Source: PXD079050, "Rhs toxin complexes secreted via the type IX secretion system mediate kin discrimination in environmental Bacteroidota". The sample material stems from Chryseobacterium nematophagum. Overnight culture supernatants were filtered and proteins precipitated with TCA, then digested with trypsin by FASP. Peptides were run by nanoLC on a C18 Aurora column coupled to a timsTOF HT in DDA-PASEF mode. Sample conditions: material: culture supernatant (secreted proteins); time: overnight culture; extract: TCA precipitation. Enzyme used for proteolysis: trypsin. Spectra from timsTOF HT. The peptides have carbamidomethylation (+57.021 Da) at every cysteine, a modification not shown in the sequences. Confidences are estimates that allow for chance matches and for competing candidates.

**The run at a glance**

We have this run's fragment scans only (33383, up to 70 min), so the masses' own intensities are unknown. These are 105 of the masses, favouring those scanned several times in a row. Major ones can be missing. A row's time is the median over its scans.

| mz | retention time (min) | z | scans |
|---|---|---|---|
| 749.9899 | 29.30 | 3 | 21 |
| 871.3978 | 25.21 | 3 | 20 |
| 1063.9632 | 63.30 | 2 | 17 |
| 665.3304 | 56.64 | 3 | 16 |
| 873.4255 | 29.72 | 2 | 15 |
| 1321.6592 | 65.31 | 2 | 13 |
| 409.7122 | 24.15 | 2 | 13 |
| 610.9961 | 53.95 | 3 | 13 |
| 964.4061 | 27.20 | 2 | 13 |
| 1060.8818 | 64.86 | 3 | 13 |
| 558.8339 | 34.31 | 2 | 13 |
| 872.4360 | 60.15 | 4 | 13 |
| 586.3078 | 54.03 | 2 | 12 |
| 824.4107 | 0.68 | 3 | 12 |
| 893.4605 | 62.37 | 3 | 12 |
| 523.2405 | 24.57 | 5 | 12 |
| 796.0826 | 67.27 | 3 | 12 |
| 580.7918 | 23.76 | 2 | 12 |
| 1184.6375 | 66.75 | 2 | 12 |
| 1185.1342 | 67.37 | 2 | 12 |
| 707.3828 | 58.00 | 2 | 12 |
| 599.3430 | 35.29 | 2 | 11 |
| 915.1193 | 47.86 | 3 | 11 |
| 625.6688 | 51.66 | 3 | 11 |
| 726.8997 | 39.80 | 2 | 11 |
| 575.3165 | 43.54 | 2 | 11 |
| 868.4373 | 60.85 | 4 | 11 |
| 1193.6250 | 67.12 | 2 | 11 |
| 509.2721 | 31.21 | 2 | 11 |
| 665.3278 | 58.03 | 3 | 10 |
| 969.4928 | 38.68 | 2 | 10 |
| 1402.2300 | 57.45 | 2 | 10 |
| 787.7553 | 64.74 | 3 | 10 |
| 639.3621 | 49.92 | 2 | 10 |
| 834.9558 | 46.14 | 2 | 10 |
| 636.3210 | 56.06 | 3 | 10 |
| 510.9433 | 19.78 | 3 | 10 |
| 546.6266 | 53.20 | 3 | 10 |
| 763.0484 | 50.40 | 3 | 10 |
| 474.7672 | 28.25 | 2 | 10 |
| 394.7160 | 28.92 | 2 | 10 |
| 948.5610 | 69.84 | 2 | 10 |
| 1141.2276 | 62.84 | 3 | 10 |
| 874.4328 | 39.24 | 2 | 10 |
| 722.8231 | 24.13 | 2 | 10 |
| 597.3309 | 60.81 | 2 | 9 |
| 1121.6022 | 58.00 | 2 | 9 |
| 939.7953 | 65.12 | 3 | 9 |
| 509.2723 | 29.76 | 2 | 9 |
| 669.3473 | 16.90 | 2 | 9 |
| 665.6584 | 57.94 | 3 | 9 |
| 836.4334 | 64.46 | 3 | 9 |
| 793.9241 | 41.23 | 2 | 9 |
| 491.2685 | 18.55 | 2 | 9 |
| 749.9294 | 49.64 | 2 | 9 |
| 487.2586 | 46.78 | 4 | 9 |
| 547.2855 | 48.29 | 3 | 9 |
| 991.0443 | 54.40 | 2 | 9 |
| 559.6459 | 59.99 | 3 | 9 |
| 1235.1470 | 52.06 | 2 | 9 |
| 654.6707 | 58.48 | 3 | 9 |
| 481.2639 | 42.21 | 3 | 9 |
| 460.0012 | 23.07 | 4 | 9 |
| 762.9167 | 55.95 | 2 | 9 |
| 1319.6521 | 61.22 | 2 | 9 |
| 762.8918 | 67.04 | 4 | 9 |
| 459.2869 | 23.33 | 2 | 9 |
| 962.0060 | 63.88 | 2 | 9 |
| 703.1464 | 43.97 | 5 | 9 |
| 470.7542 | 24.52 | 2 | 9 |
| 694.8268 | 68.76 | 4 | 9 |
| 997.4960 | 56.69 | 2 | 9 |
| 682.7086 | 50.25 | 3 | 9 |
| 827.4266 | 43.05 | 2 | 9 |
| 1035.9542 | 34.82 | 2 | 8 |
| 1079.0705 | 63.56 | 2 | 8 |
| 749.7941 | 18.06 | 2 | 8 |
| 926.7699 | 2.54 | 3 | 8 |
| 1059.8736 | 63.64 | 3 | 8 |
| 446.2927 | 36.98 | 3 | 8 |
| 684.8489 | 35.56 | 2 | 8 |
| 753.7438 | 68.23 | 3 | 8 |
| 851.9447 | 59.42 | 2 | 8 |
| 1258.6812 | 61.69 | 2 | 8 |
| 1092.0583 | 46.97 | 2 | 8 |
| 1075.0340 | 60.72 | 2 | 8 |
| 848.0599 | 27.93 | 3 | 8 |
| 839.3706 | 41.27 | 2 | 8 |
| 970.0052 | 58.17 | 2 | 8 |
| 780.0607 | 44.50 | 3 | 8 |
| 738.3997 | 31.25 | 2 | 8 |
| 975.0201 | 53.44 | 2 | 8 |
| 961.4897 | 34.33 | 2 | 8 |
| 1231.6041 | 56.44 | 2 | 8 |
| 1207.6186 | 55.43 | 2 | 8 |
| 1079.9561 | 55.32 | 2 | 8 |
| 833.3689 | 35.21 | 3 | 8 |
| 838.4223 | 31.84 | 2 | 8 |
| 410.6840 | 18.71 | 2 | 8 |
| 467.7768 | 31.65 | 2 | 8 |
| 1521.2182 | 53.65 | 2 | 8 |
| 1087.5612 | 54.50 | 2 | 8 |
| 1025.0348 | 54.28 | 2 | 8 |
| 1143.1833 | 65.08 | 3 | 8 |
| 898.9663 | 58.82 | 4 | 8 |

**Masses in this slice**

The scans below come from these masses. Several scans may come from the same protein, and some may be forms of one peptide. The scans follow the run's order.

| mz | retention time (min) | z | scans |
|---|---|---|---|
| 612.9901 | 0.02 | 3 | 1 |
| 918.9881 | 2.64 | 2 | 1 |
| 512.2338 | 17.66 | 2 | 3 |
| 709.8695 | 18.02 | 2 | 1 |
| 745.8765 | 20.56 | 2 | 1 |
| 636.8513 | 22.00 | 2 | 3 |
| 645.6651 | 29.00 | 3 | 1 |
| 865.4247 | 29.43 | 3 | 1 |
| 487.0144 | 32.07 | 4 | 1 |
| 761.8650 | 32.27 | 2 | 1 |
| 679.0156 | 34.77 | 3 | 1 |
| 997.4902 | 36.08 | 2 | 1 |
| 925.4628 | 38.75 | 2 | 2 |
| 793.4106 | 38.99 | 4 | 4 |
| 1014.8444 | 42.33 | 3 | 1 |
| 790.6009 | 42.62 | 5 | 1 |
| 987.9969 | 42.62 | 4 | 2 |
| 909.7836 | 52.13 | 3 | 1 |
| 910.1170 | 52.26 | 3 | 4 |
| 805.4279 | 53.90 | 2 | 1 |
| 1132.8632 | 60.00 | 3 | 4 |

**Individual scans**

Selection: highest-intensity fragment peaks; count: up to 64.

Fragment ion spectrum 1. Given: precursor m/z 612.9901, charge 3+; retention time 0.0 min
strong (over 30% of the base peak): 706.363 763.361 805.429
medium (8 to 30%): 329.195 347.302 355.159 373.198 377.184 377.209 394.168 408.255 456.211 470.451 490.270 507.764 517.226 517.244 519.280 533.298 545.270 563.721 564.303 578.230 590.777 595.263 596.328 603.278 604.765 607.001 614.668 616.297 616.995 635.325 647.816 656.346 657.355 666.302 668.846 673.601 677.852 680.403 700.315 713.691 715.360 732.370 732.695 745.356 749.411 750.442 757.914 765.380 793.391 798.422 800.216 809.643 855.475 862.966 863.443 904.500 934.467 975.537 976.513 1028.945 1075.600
Matches:
#1 AFASGTVEVAVVSEIETK | 90%
From: DNA polymerase I (polA, A0A3M7LBF6)
Ions assigned:
377.184,b(4)
377.209,y(3)
517.244,b(6)-H2O
706.363,y(6)
745.356,b(8)-H2O
763.361,b(8)
805.429,y(7)
904.500,y(8)
975.537,y(9)

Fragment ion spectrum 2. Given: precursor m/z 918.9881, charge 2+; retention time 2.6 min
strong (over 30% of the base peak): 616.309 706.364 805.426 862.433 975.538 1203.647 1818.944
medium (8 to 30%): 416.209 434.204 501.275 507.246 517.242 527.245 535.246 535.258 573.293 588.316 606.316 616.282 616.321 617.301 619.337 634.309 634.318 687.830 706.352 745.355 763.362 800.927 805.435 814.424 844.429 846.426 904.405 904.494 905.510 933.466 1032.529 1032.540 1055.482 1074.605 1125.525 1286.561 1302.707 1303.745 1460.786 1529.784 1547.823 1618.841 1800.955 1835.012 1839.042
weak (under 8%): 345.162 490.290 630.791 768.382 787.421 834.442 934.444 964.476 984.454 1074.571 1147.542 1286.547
Same neutral mass as scan 1, in a different charge state, but 3 min later. Recurring here: that scan's b(8), y(6), y(7), y(8) and y(9).
Matches:
#1 AFASGTVEVAVVSEIETK | 99%
From: DNA polymerase I (polA, A0A3M7LBF6)
Ions assigned:
434.204,b(5)
490.290,y(4)
517.242,b(6)-H2O
535.246,b(6)
616.309,b(7)-H2O
619.337,y(5)
634.318,b(7)
706.364,y(6)
745.355,b(8)-H2O
763.362,b(8)
787.421,y(7)-H2O
800.927,y(16)-H2O 2+
805.426,y(7)
834.442,a(9)
844.429,b(9)-H2O
862.433,b(9)
904.494,y(8)
933.466,b(10)
975.538,y(9)
1032.540,b(11)
1074.605,y(10)
1203.647,y(11)
1302.707,y(12)
1460.786,b(15)
1529.784,y(15)-H2O
1547.823,y(15)
1618.841,y(16)

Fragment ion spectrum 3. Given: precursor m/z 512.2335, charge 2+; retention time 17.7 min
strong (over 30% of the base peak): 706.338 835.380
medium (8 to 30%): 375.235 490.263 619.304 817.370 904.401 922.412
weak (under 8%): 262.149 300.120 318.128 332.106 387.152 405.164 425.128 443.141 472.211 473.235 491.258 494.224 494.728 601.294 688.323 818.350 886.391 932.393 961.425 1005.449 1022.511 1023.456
Matches:
#1 TSESEDLSR | 99%
From: DUF4377 domain-containing protein (D1632_17330, A0A3M7L5R5)
Ions assigned:
262.149,y(2)
300.120,b(3)-H2O
318.128,b(3)
375.235,y(3)
387.152,b(4)-H2O
405.164,b(4)
473.235,y(4)-NH3
490.263,y(4)
601.294,y(5)-H2O
619.304,y(5)
688.323,y(6)-H2O
706.338,y(6)
817.370,y(7)-H2O
818.350,y(7)-NH3
835.380,y(7)
904.401,y(8)-H2O
922.412,y(8)
1023.456,precursor

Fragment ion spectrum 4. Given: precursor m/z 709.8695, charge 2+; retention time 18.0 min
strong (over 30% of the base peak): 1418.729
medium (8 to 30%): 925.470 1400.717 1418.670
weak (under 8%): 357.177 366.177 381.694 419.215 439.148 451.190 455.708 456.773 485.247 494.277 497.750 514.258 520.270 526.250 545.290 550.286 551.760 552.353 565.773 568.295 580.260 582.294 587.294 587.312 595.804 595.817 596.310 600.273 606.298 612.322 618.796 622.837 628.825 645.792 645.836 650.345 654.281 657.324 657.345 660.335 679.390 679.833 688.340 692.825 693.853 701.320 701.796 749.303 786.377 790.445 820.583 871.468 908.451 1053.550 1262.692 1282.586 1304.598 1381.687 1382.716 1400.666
Matches:
#1 VEHKYEITNTGK | 99%
From: DUF1573 domain-containing protein (D1632_17555, A0A3M7L889)
Ions assigned:
366.177,b(3)
494.277,b(4)
520.270,y(5)
587.294,y(10)-NH3 2+
595.817,y(10) 2+
657.345,b(5)
660.335,y(11) 2+
786.377,b(6)
908.451,y(8)-NH3
925.470,y(8)
1053.550,y(9)
1418.729,precursor

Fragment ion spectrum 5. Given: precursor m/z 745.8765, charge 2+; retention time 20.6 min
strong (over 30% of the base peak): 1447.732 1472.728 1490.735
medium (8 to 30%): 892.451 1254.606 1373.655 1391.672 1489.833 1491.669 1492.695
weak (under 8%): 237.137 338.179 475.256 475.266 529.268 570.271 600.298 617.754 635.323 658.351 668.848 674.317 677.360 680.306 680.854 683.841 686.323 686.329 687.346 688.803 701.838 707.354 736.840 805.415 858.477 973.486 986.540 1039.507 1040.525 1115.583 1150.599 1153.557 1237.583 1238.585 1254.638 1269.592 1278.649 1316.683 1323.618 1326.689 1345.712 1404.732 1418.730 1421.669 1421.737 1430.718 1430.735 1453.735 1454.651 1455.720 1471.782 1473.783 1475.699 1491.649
Matches:
#1 VHTNFSQTTAATGR | 99%
From: DNA polymerase I (polA, A0A3M7LBF6)
Ions assigned:
237.137,b(2)
338.179,b(3)
475.266,y(5)
677.360,y(7)
686.323,b(6)
805.415,y(8)
892.451,y(9)
1039.507,y(10)
1153.557,y(11)
1237.583,y(12)-NH3
1238.585,y(12)-NH3 iso1
1254.606,y(12)
1373.655,y(13)-H2O
1391.672,y(13)
1490.735,precursor

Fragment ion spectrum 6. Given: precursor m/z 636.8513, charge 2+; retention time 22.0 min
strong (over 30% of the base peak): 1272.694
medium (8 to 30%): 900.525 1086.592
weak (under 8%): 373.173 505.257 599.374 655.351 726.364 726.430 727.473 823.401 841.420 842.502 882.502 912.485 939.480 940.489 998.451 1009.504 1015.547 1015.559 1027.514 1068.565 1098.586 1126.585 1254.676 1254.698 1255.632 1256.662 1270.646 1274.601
Matches:
#1 SVADPTRNVSVK | 99%
From: Uncharacterized protein (D1632_18075, A0A3M7L8E3)
Ions assigned:
373.173,b(4)
505.257,b(10)-H2O 2+
655.351,int PTRNVS
823.401,b(8)-H2O
841.420,b(8)
882.502,y(8)-H2O
900.525,y(8)
912.485,a(9)
940.489,b(9)
1009.504,b(10)-H2O
1015.547,y(9)
1027.514,b(10)
1068.565,y(10)-H2O
1086.592,y(10)
1098.586,a(11)
1126.585,b(11)
1272.694,precursor

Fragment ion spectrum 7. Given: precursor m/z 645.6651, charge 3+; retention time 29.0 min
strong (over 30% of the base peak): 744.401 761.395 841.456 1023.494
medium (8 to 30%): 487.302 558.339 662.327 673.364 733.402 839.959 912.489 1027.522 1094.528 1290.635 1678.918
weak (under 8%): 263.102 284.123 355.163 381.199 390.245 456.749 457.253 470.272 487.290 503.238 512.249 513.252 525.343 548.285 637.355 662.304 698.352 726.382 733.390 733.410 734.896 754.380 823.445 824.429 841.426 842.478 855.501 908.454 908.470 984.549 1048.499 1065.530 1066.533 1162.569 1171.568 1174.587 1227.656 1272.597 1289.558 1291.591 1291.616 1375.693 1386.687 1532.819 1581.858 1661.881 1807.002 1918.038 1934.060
Matches:
#1 VRYENVFN[Deamidated]APADAPSKR | 99%
From: DUF4377 domain-containing protein (D1632_17330, A0A3M7L5R5)
Ions assigned:
263.102,int FN[Deamidated]
284.123,int N[Deamidated]AP
355.163,int N[Deamidated]APA
381.199,b(6) 2+
390.245,y(3)
456.749,y(9) 2+
470.272,y(4)-NH3
487.302,y(4)
503.238,b(8)-H2O 2+
512.249,b(8) 2+
548.285,b(4)
558.339,y(5)
662.327,b(5)
673.364,y(6)
726.382,y(7)-H2O
733.402,a(6)
744.401,y(7)
761.395,b(6)
823.445,y(8)-H2O
824.429,y(8)-NH3
841.456,y(8)
908.470,b(7)
912.489,y(9)
1023.494,b(8)
1027.522,y(10)
1066.533,a(9)
1094.528,b(9)
1174.587,y(11)

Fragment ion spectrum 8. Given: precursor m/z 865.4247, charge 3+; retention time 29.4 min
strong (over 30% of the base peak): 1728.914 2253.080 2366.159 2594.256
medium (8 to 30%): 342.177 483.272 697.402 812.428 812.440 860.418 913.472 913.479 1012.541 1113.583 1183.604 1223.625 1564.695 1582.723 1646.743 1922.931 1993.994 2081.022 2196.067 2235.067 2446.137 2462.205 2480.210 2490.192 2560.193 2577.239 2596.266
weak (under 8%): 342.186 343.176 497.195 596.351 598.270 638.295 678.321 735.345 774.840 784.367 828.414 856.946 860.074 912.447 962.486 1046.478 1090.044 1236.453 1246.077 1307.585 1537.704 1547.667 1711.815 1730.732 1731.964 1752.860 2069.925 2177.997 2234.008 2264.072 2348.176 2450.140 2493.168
Matches:
#1 NNLGDSAVAHSESAQTVTDTIHAQK | 99%
From: Lipoprotein (D1632_08010, A0A3M7LDK5)
Ions assigned:
342.177,b(3)
483.272,y(4)
497.195,b(5)-NH3
596.351,y(5)
598.270,b(12) 2+
697.402,y(6)
812.428,y(7)
912.447,y(17) 2+
913.472,y(8)
1012.541,y(9)
1113.583,y(10)
1223.625,y(11)-H2O
1564.695,b(16)-H2O
1582.723,b(16)
1752.860,y(16)
1922.931,y(18)
1993.994,y(19)
2081.022,y(20)
2196.067,y(21)
2235.067,y(22)-H2O
2253.080,y(22)
2348.176,y(23)-H2O
2366.159,y(23)
2462.205,y(24)-H2O
2480.210,y(24)
2594.256,precursor

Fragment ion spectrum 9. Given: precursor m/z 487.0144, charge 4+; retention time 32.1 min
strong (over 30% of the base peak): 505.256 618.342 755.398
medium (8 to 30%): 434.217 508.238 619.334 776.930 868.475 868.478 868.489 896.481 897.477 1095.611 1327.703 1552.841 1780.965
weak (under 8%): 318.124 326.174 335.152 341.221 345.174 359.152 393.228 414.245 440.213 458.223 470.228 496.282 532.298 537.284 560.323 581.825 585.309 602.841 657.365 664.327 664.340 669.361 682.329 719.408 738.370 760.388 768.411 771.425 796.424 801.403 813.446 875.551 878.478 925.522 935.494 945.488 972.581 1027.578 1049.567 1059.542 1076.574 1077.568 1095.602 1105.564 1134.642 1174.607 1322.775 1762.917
Matches:
#1 YTKDDKVNLIHIAVCR | 99%
From: Uncharacterized protein (D1632_03075, A0A3M7LFK8)
Ions assigned:
318.124,y(2)-NH3
335.152,y(2)
341.221,int NLI
434.217,y(3)
458.223,int DDKV
505.256,y(4)
508.238,b(4)
618.342,y(5)
719.408,y(12) 2+
738.370,y(6)-NH3
755.398,y(6)
768.411,y(13)-NH3 2+
776.930,y(13) 2+
868.478,y(7)
1049.567,a(9)
1059.542,b(9)-H2O
1077.568,b(9)
1095.611,y(9)
1322.775,y(11)
1327.703,b(11)
1552.841,y(13)

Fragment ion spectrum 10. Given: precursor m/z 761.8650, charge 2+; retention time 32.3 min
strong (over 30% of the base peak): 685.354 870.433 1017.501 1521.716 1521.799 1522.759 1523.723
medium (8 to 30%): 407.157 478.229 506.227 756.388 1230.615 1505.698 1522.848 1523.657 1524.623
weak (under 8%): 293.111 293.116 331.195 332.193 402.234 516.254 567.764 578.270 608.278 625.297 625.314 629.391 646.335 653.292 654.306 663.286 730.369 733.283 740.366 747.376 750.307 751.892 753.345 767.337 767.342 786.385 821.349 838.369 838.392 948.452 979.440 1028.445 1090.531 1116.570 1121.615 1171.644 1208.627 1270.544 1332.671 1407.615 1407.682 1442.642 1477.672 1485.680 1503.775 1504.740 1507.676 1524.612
Matches:
#1 YENVFNAPADAPSK | 99%
From: DUF4377 domain-containing protein (D1632_17330, A0A3M7L5R5)
Ions assigned:
293.111,b(2)
331.195,y(3)
402.234,y(4)
407.157,b(3)
478.229,a(4)
506.227,b(4)
625.297,a(5)
653.292,b(5)
685.354,y(7)
750.307,b(6)-NH3
753.345,precursor-NH3 2+
756.388,y(8)
767.337,b(6)
821.349,b(7)-NH3
838.369,b(7)
870.433,y(9)
1017.501,y(10)
1116.570,y(11)
1230.615,y(12)

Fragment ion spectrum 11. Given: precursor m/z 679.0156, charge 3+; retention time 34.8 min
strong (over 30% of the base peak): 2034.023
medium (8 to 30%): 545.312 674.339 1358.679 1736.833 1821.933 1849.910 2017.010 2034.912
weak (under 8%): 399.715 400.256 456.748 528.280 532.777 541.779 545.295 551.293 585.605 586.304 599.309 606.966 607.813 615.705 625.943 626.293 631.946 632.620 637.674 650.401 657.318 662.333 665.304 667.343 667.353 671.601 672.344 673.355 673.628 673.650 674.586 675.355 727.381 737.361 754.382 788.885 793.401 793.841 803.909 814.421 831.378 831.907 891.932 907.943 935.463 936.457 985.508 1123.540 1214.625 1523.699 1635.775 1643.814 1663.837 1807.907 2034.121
Matches:
#1 GKITLHFDSTNFEGNVQK | 99%
From: DUF1573 domain-containing protein (D1632_17555, A0A3M7L889)
Ions assigned:
400.256,b(4)
456.748,b(8) 2+
528.280,y(5)-NH3
541.779,b(10)-H2O 2+
545.312,y(5)
599.309,b(11)-NH3 2+
607.813,b(11) 2+
650.401,b(6)
657.318,y(6)-NH3
672.344,b(12)-H2O 2+
674.339,y(6)
737.361,b(13)-NH3 2+
935.463,y(8)
936.457,b(17)-NH3 2+
1123.540,y(10)
1214.625,b(11)
1635.775,y(14)
1643.814,b(15)-H2O
1736.833,y(15)
1849.910,y(16)

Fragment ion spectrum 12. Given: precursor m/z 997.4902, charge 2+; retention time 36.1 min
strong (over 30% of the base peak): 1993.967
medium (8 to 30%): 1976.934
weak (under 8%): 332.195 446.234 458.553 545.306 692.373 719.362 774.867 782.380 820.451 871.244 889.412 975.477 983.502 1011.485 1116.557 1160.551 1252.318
Matches:
#1 STIEQSDHLYQFVNNAK | 90%
From: DNA polymerase I (polA, A0A3M7LBF6)
Ions assigned:
332.195,y(3)
446.234,y(4)
545.306,y(5)
692.373,y(6)
774.867,b(13) 2+
782.380,y(13) 2+
983.502,y(8)
1011.485,b(9)
1993.967,precursor

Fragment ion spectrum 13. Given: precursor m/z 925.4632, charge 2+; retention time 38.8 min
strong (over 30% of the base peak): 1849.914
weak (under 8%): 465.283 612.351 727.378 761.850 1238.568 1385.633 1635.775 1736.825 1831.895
Against scan 11, this peptide measures about 185.11 Da lighter. Recurring here: scan 11's y(14) and y(15). Shifted by that mass: that scan's b(6) to 465.283 (b(4) here).
Matches:
#1 ITLHFDSTNFEGNVQK | 90%
From: DUF1573 domain-containing protein (D1632_17555, A0A3M7L889)
Ions assigned:
465.283,b(4)
612.351,b(5)
727.378,b(6)
761.850,y(13) 2+
1238.568,y(11)
1385.633,y(12)
1635.775,y(14)
1736.825,y(15)
1849.914,precursor

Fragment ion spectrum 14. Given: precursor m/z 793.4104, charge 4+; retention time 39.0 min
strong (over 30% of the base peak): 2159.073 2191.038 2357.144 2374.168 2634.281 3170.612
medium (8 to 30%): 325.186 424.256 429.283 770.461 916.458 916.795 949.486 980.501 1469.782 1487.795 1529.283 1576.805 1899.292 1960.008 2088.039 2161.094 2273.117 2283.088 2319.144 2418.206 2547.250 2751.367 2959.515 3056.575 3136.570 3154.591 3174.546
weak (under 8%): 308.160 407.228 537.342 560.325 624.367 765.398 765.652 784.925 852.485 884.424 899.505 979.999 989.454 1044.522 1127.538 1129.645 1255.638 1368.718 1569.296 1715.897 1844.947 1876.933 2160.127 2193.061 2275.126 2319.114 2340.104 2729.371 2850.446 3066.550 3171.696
Matches:
#1 NPLVISEVKPGCGCTAPDFTKEPIMPGKK | 99%
From: DUF1573 domain-containing protein (D1632_17555, A0A3M7L889)
Ions assigned:
308.160,b(3)-NH3
325.186,b(3)
407.228,b(4)-NH3
424.256,b(4)
429.283,y(4)
537.342,b(5)
560.325,y(5)
624.367,b(6)
770.461,y(7)
852.485,b(8)
899.505,y(8)
916.458,y(25) 3+
916.795,y(25) 3+ iso1
949.486,y(26) 3+
1469.782,y(13)-H2O
1487.795,y(13)
1876.933,y(17)
2191.038,y(20)
2319.144,y(21)
2418.206,y(22)
2547.250,y(23)
2634.281,y(24)
2729.371,y(25)-H2O
2959.515,y(27)
3056.575,y(28)
3170.612,precursor
Looks chimeric with: TNAENEFVTIKKDVDGAYMTK/3 at m/z 792.06, with y(8) 884.424, y(10) 1127.538, y(11) 1255.638, y(12) 1368.718, y(15) 1715.897, y(16) 1844.947, y(18) 2088.039, y(19) 2159.073, y(20) 2273.117

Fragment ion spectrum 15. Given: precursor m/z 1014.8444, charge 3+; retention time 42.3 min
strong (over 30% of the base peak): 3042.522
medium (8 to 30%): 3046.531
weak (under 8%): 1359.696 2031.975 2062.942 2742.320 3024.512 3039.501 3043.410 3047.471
Matches:
#1 NPLVISEVKPGCGCTAPDFTKEPIMPGK | 60%
From: DUF1573 domain-containing protein (D1632_17555, A0A3M7L889), if the peptide is right
Ions assigned:
1359.696,y(12)
2062.942,y(19)
2742.320,b(25)
3042.522,precursor

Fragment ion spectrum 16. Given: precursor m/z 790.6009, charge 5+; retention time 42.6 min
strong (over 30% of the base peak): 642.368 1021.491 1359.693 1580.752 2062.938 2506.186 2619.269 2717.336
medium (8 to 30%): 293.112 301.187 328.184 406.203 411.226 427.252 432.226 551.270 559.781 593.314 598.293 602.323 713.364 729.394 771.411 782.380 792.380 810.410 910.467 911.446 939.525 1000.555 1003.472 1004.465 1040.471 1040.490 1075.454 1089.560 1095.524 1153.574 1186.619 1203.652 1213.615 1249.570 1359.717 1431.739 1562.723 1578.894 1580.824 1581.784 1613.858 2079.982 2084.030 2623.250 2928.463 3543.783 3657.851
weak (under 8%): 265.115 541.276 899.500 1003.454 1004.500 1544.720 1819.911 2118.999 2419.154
Matches:
#1 YEITNTGKNPLVISEVKPGCGCTAPDFTKEPIMPGK | 90%
From: DUF1573 domain-containing protein (D1632_17555, A0A3M7L889)
Ions assigned:
265.115,a(2)
293.112,b(2)
301.187,y(3)
406.203,b(3)
432.226,y(4)
551.270,b(10)-NH3 2+
559.781,b(10) 2+
642.368,y(6)
771.411,y(7)
899.500,y(8)
1000.555,y(9)
1003.472,b(9)-H2O
1004.465,b(9)-NH3
1021.491,b(9)
1213.615,b(11)-H2O
1359.693,y(12)
1580.752,b(29)-H2O 2+
1819.911,y(34)-H2O 2+
2062.938,y(19)
2419.154,y(22)
2506.186,y(23)
2619.269,y(24)
2928.463,y(27)
3543.783,y(33)

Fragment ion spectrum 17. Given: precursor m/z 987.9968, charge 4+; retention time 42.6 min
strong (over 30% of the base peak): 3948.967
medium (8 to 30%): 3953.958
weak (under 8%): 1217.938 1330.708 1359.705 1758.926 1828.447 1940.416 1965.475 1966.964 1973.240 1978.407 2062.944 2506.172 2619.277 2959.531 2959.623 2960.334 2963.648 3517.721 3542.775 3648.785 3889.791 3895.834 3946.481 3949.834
Same neutral mass as scan 16, in a different charge state and at about the same time. Shared peaks include scan 16's y(12), y(19), y(23) and y(24).
Matches:
#1 YEITNTGKNPLVISEVKPGCGCTAPDFTKEPIMPGK | 60%
From: DUF1573 domain-containing protein (D1632_17555, A0A3M7L889), if the peptide is right
Ions assigned:
1330.708,b(12)
1359.705,y(12)
1758.926,b(16)
2062.944,y(19)
2506.172,y(23)
2619.277,y(24)
3517.721,b(32)
3648.785,b(33)
3948.967,precursor

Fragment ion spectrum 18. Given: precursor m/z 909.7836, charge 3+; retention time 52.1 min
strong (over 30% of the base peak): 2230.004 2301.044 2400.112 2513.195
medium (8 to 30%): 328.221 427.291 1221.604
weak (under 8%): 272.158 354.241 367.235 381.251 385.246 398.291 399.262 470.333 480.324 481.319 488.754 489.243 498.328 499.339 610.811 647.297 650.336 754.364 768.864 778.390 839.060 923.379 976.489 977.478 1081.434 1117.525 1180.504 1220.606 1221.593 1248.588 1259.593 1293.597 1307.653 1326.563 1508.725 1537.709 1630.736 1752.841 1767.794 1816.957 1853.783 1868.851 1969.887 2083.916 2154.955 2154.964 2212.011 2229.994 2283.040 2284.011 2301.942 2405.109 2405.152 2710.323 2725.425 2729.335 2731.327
Matches:
#1 TLIVAPYTTHCYSPFPTQCLMVK | 99%
From: DUF4377 domain-containing protein (D1632_17330, A0A3M7L5R5)
Ions assigned:
328.221,b(3)
381.251,int IVAP
427.291,b(4)
470.333,a(5)
488.754,y(8) 2+
498.328,b(5)
610.811,y(10) 2+
650.336,y(5)
754.364,b(13) 2+
778.390,y(6)
976.489,y(8)
1220.606,y(10)
1248.588,y(21)-NH3 2+
1307.653,y(11)
1630.736,y(13)
1767.794,y(14)
1868.851,y(15)
1969.887,y(16)
2212.011,y(18)-H2O
2230.004,y(18)
2283.040,y(19)-H2O
2284.011,y(19)-NH3
2301.044,y(19)
2400.112,y(20)
2513.195,y(21)

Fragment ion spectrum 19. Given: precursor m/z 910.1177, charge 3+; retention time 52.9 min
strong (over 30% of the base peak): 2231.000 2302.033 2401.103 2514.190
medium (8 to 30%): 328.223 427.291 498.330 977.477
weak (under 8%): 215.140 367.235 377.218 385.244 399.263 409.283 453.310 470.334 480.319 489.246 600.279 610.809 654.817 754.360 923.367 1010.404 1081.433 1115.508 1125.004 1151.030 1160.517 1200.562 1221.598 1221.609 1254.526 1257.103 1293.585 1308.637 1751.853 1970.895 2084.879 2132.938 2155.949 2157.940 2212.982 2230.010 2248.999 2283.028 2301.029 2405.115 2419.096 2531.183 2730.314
Compared with scan 18, this peptide measures about 1.00 Da heavier. Shared peaks include scan 18's b(3), b(4), b(5) and b(13) 2+. Shifted by that mass, divided by the ion's charge: scan 18's y(8) to 977.477, y(8) 2+ to 489.246, y(10) to 1221.598, y(11) to 1308.637, y(16) to 1970.895.
Matches:
#1 TLIVAPYTTHCYSPFPTQ[Deamidated]CLMVK | 55%
#2 TLIVAPYTTHCYSPFPTQCLMVK isolated at M+1 | 30%
From: DUF4377 domain-containing protein (D1632_17330, A0A3M7L5R5)
Ions assigned for the first candidate:
215.140,b(2)
328.223,b(3)
377.218,y(3)
409.283,b(4)-H2O
427.291,b(4)
470.334,a(5)
480.319,b(5)-H2O
489.246,y(8) 2+
498.330,b(5)
600.279,int PYTTH
654.817,y(11) 2+
754.360,b(13) 2+
977.477,y(8)
1221.598,y(10)
1308.637,y(11)
1751.853,b(15)
1970.895,y(16)
2212.982,y(18)-H2O
2231.000,y(18)
2302.033,y(19)
2401.103,y(20)
2514.190,y(21)

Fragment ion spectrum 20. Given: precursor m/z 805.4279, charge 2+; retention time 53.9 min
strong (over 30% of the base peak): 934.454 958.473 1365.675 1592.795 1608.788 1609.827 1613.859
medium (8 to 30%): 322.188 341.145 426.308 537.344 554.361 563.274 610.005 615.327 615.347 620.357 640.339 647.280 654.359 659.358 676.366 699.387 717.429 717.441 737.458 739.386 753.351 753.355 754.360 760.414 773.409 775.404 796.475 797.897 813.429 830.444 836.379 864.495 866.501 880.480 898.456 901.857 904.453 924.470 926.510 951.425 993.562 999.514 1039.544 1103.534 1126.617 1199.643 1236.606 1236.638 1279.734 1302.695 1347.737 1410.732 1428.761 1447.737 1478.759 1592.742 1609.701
Matches:
#1 KAIIQYFQDEELI | 99%
From: Uncharacterized protein (D1632_03075, A0A3M7LFK8)
Ions assigned:
426.308,b(4)
537.344,b(5)-NH3
554.361,b(5)
717.429,b(6)
864.495,b(7)
1236.638,b(10)
1365.675,b(11)
1410.732,y(11)
1478.759,b(12)

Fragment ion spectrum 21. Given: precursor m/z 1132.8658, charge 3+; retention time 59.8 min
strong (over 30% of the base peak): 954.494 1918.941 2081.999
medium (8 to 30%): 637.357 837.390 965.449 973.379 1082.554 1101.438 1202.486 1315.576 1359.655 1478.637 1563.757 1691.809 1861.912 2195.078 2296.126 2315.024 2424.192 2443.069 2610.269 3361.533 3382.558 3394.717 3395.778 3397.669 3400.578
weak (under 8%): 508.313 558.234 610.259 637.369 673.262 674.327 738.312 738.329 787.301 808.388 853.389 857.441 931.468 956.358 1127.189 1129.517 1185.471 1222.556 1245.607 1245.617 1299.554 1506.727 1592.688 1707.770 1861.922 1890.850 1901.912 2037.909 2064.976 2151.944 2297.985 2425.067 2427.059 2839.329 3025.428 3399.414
Matches:
#1 ENQWDNWQTLYGGIQGFNYQPGYEYVVK | 95%
From: DUF4377 domain-containing protein (D1632_17330, A0A3M7L5R5)
Ions assigned:
508.313,y(4)
558.234,b(4)
637.357,y(5)
673.262,b(5)
787.301,b(6)
857.441,y(7)
931.468,y(16) 2+
954.494,y(8)
956.358,b(7)-NH3
973.379,b(7)
1082.554,y(9)
1101.438,b(8)
1127.189,precursor-NH3 3+
1185.471,b(9)-NH3
1202.486,b(9)
1245.617,y(10)
1315.576,b(10)
1359.655,y(11)
1478.637,b(11)
1506.727,y(12)
1563.757,y(13)
1592.688,b(13)
1691.809,y(14)
1861.912,y(16)
1890.850,b(16)
1901.912,y(17)-NH3
1918.941,y(17)
2037.909,b(17)
2064.976,y(18)-NH3
2081.999,y(18)
2151.944,b(18)
2195.078,y(19)
2296.126,y(20)
2297.985,b(19)-NH3
2315.024,b(19)
2424.192,y(21)
2425.067,b(20)-H2O
2443.069,b(20)
2610.269,y(22)
2839.329,y(24)
3025.428,y(25)

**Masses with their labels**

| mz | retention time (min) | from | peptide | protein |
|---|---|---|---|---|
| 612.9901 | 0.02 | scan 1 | AFASGTVEVAVVSEIETK | polA |
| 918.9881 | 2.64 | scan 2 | AFASGTVEVAVVSEIETK | polA |
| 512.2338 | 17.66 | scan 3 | TSESEDLSR | DUF4377 domain-containing protein (A0A3M7L5R5) |
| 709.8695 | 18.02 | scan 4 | VEHKYEITNTGK | DUF1573 domain-containing protein (A0A3M7L889) |
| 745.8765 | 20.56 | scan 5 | VHTNFSQTTAATGR | polA |
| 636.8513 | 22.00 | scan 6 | SVADPTRNVSVK | Uncharacterized protein (A0A3M7L8E3) |
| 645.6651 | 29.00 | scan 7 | VRYENVFN[Deamidated]APADAPSKR | DUF4377 domain-containing protein (A0A3M7L5R5) |
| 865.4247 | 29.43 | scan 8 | NNLGDSAVAHSESAQTVTDTIHAQK | Lipoprotein (A0A3M7LDK5) |
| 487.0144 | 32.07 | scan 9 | YTKDDKVNLIHIAVCR | Uncharacterized protein (A0A3M7LFK8) |
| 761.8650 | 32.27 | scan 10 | YENVFNAPADAPSK | DUF4377 domain-containing protein (A0A3M7L5R5) |
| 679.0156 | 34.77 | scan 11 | GKITLHFDSTNFEGNVQK | DUF1573 domain-containing protein (A0A3M7L889) |
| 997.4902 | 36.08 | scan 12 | STIEQSDHLYQFVNNAK | polA |
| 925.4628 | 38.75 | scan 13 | ITLHFDSTNFEGNVQK | DUF1573 domain-containing protein (A0A3M7L889) |
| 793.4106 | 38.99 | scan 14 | NPLVISEVKPGCGCTAPDFTKEPIMPGKK | DUF1573 domain-containing protein (A0A3M7L889) |
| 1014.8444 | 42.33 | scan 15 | NPLVISEVKPGCGCTAPDFTKEPIMPGK (uncertain) | DUF1573 domain-containing protein (A0A3M7L889), if the peptide is right |
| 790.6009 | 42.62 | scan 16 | YEITNTGKNPLVISEVKPGCGCTAPDFTKEPIMPGK | DUF1573 domain-containing protein (A0A3M7L889) |
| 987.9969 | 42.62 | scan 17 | YEITNTGKNPLVISEVKPGCGCTAPDFTKEPIMPGK (uncertain) | DUF1573 domain-containing protein (A0A3M7L889), if the peptide is right |
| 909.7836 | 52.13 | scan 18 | TLIVAPYTTHCYSPFPTQCLMVK | DUF4377 domain-containing protein (A0A3M7L5R5) |
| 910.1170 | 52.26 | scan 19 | TLIVAPYTTHCYSPFPTQ[Deamidated]CLMVK (uncertain) | DUF4377 domain-containing protein (A0A3M7L5R5) |
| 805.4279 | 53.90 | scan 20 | KAIIQYFQDEELI | Uncharacterized protein (A0A3M7LFK8) |
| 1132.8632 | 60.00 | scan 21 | ENQWDNWQTLYGGIQGFNYQPGYEYVVK | DUF4377 domain-containing protein (A0A3M7L5R5) |

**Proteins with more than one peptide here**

- Scans 1, 2, 5 and 12: 3 peptides of DNA polymerase I (polA, A0A3M7LBF6). These scans cover residues 294-311, 344-360 and 672-685 of its 945 residues.
- Scans 3, 7, 10, 18, 19 and 21: 5 peptides of DUF4377 domain-containing protein (D1632_17330, A0A3M7L5R5). These scans cover residues 38-46 and 96-163 of its 177 residues.
- Scans 4, 11, 13, 14 and 16: 5 peptides of DUF1573 domain-containing protein (D1632_17555, A0A3M7L889). These scans cover residues 86-144 of its 167 residues. Scans 15 and 17 may belong here too.
- Scans 9 and 20: 2 peptides of Uncharacterized protein (D1632_03075, A0A3M7LFK8). These scans cover residues 46-61 and 101-113 of its 113 residues.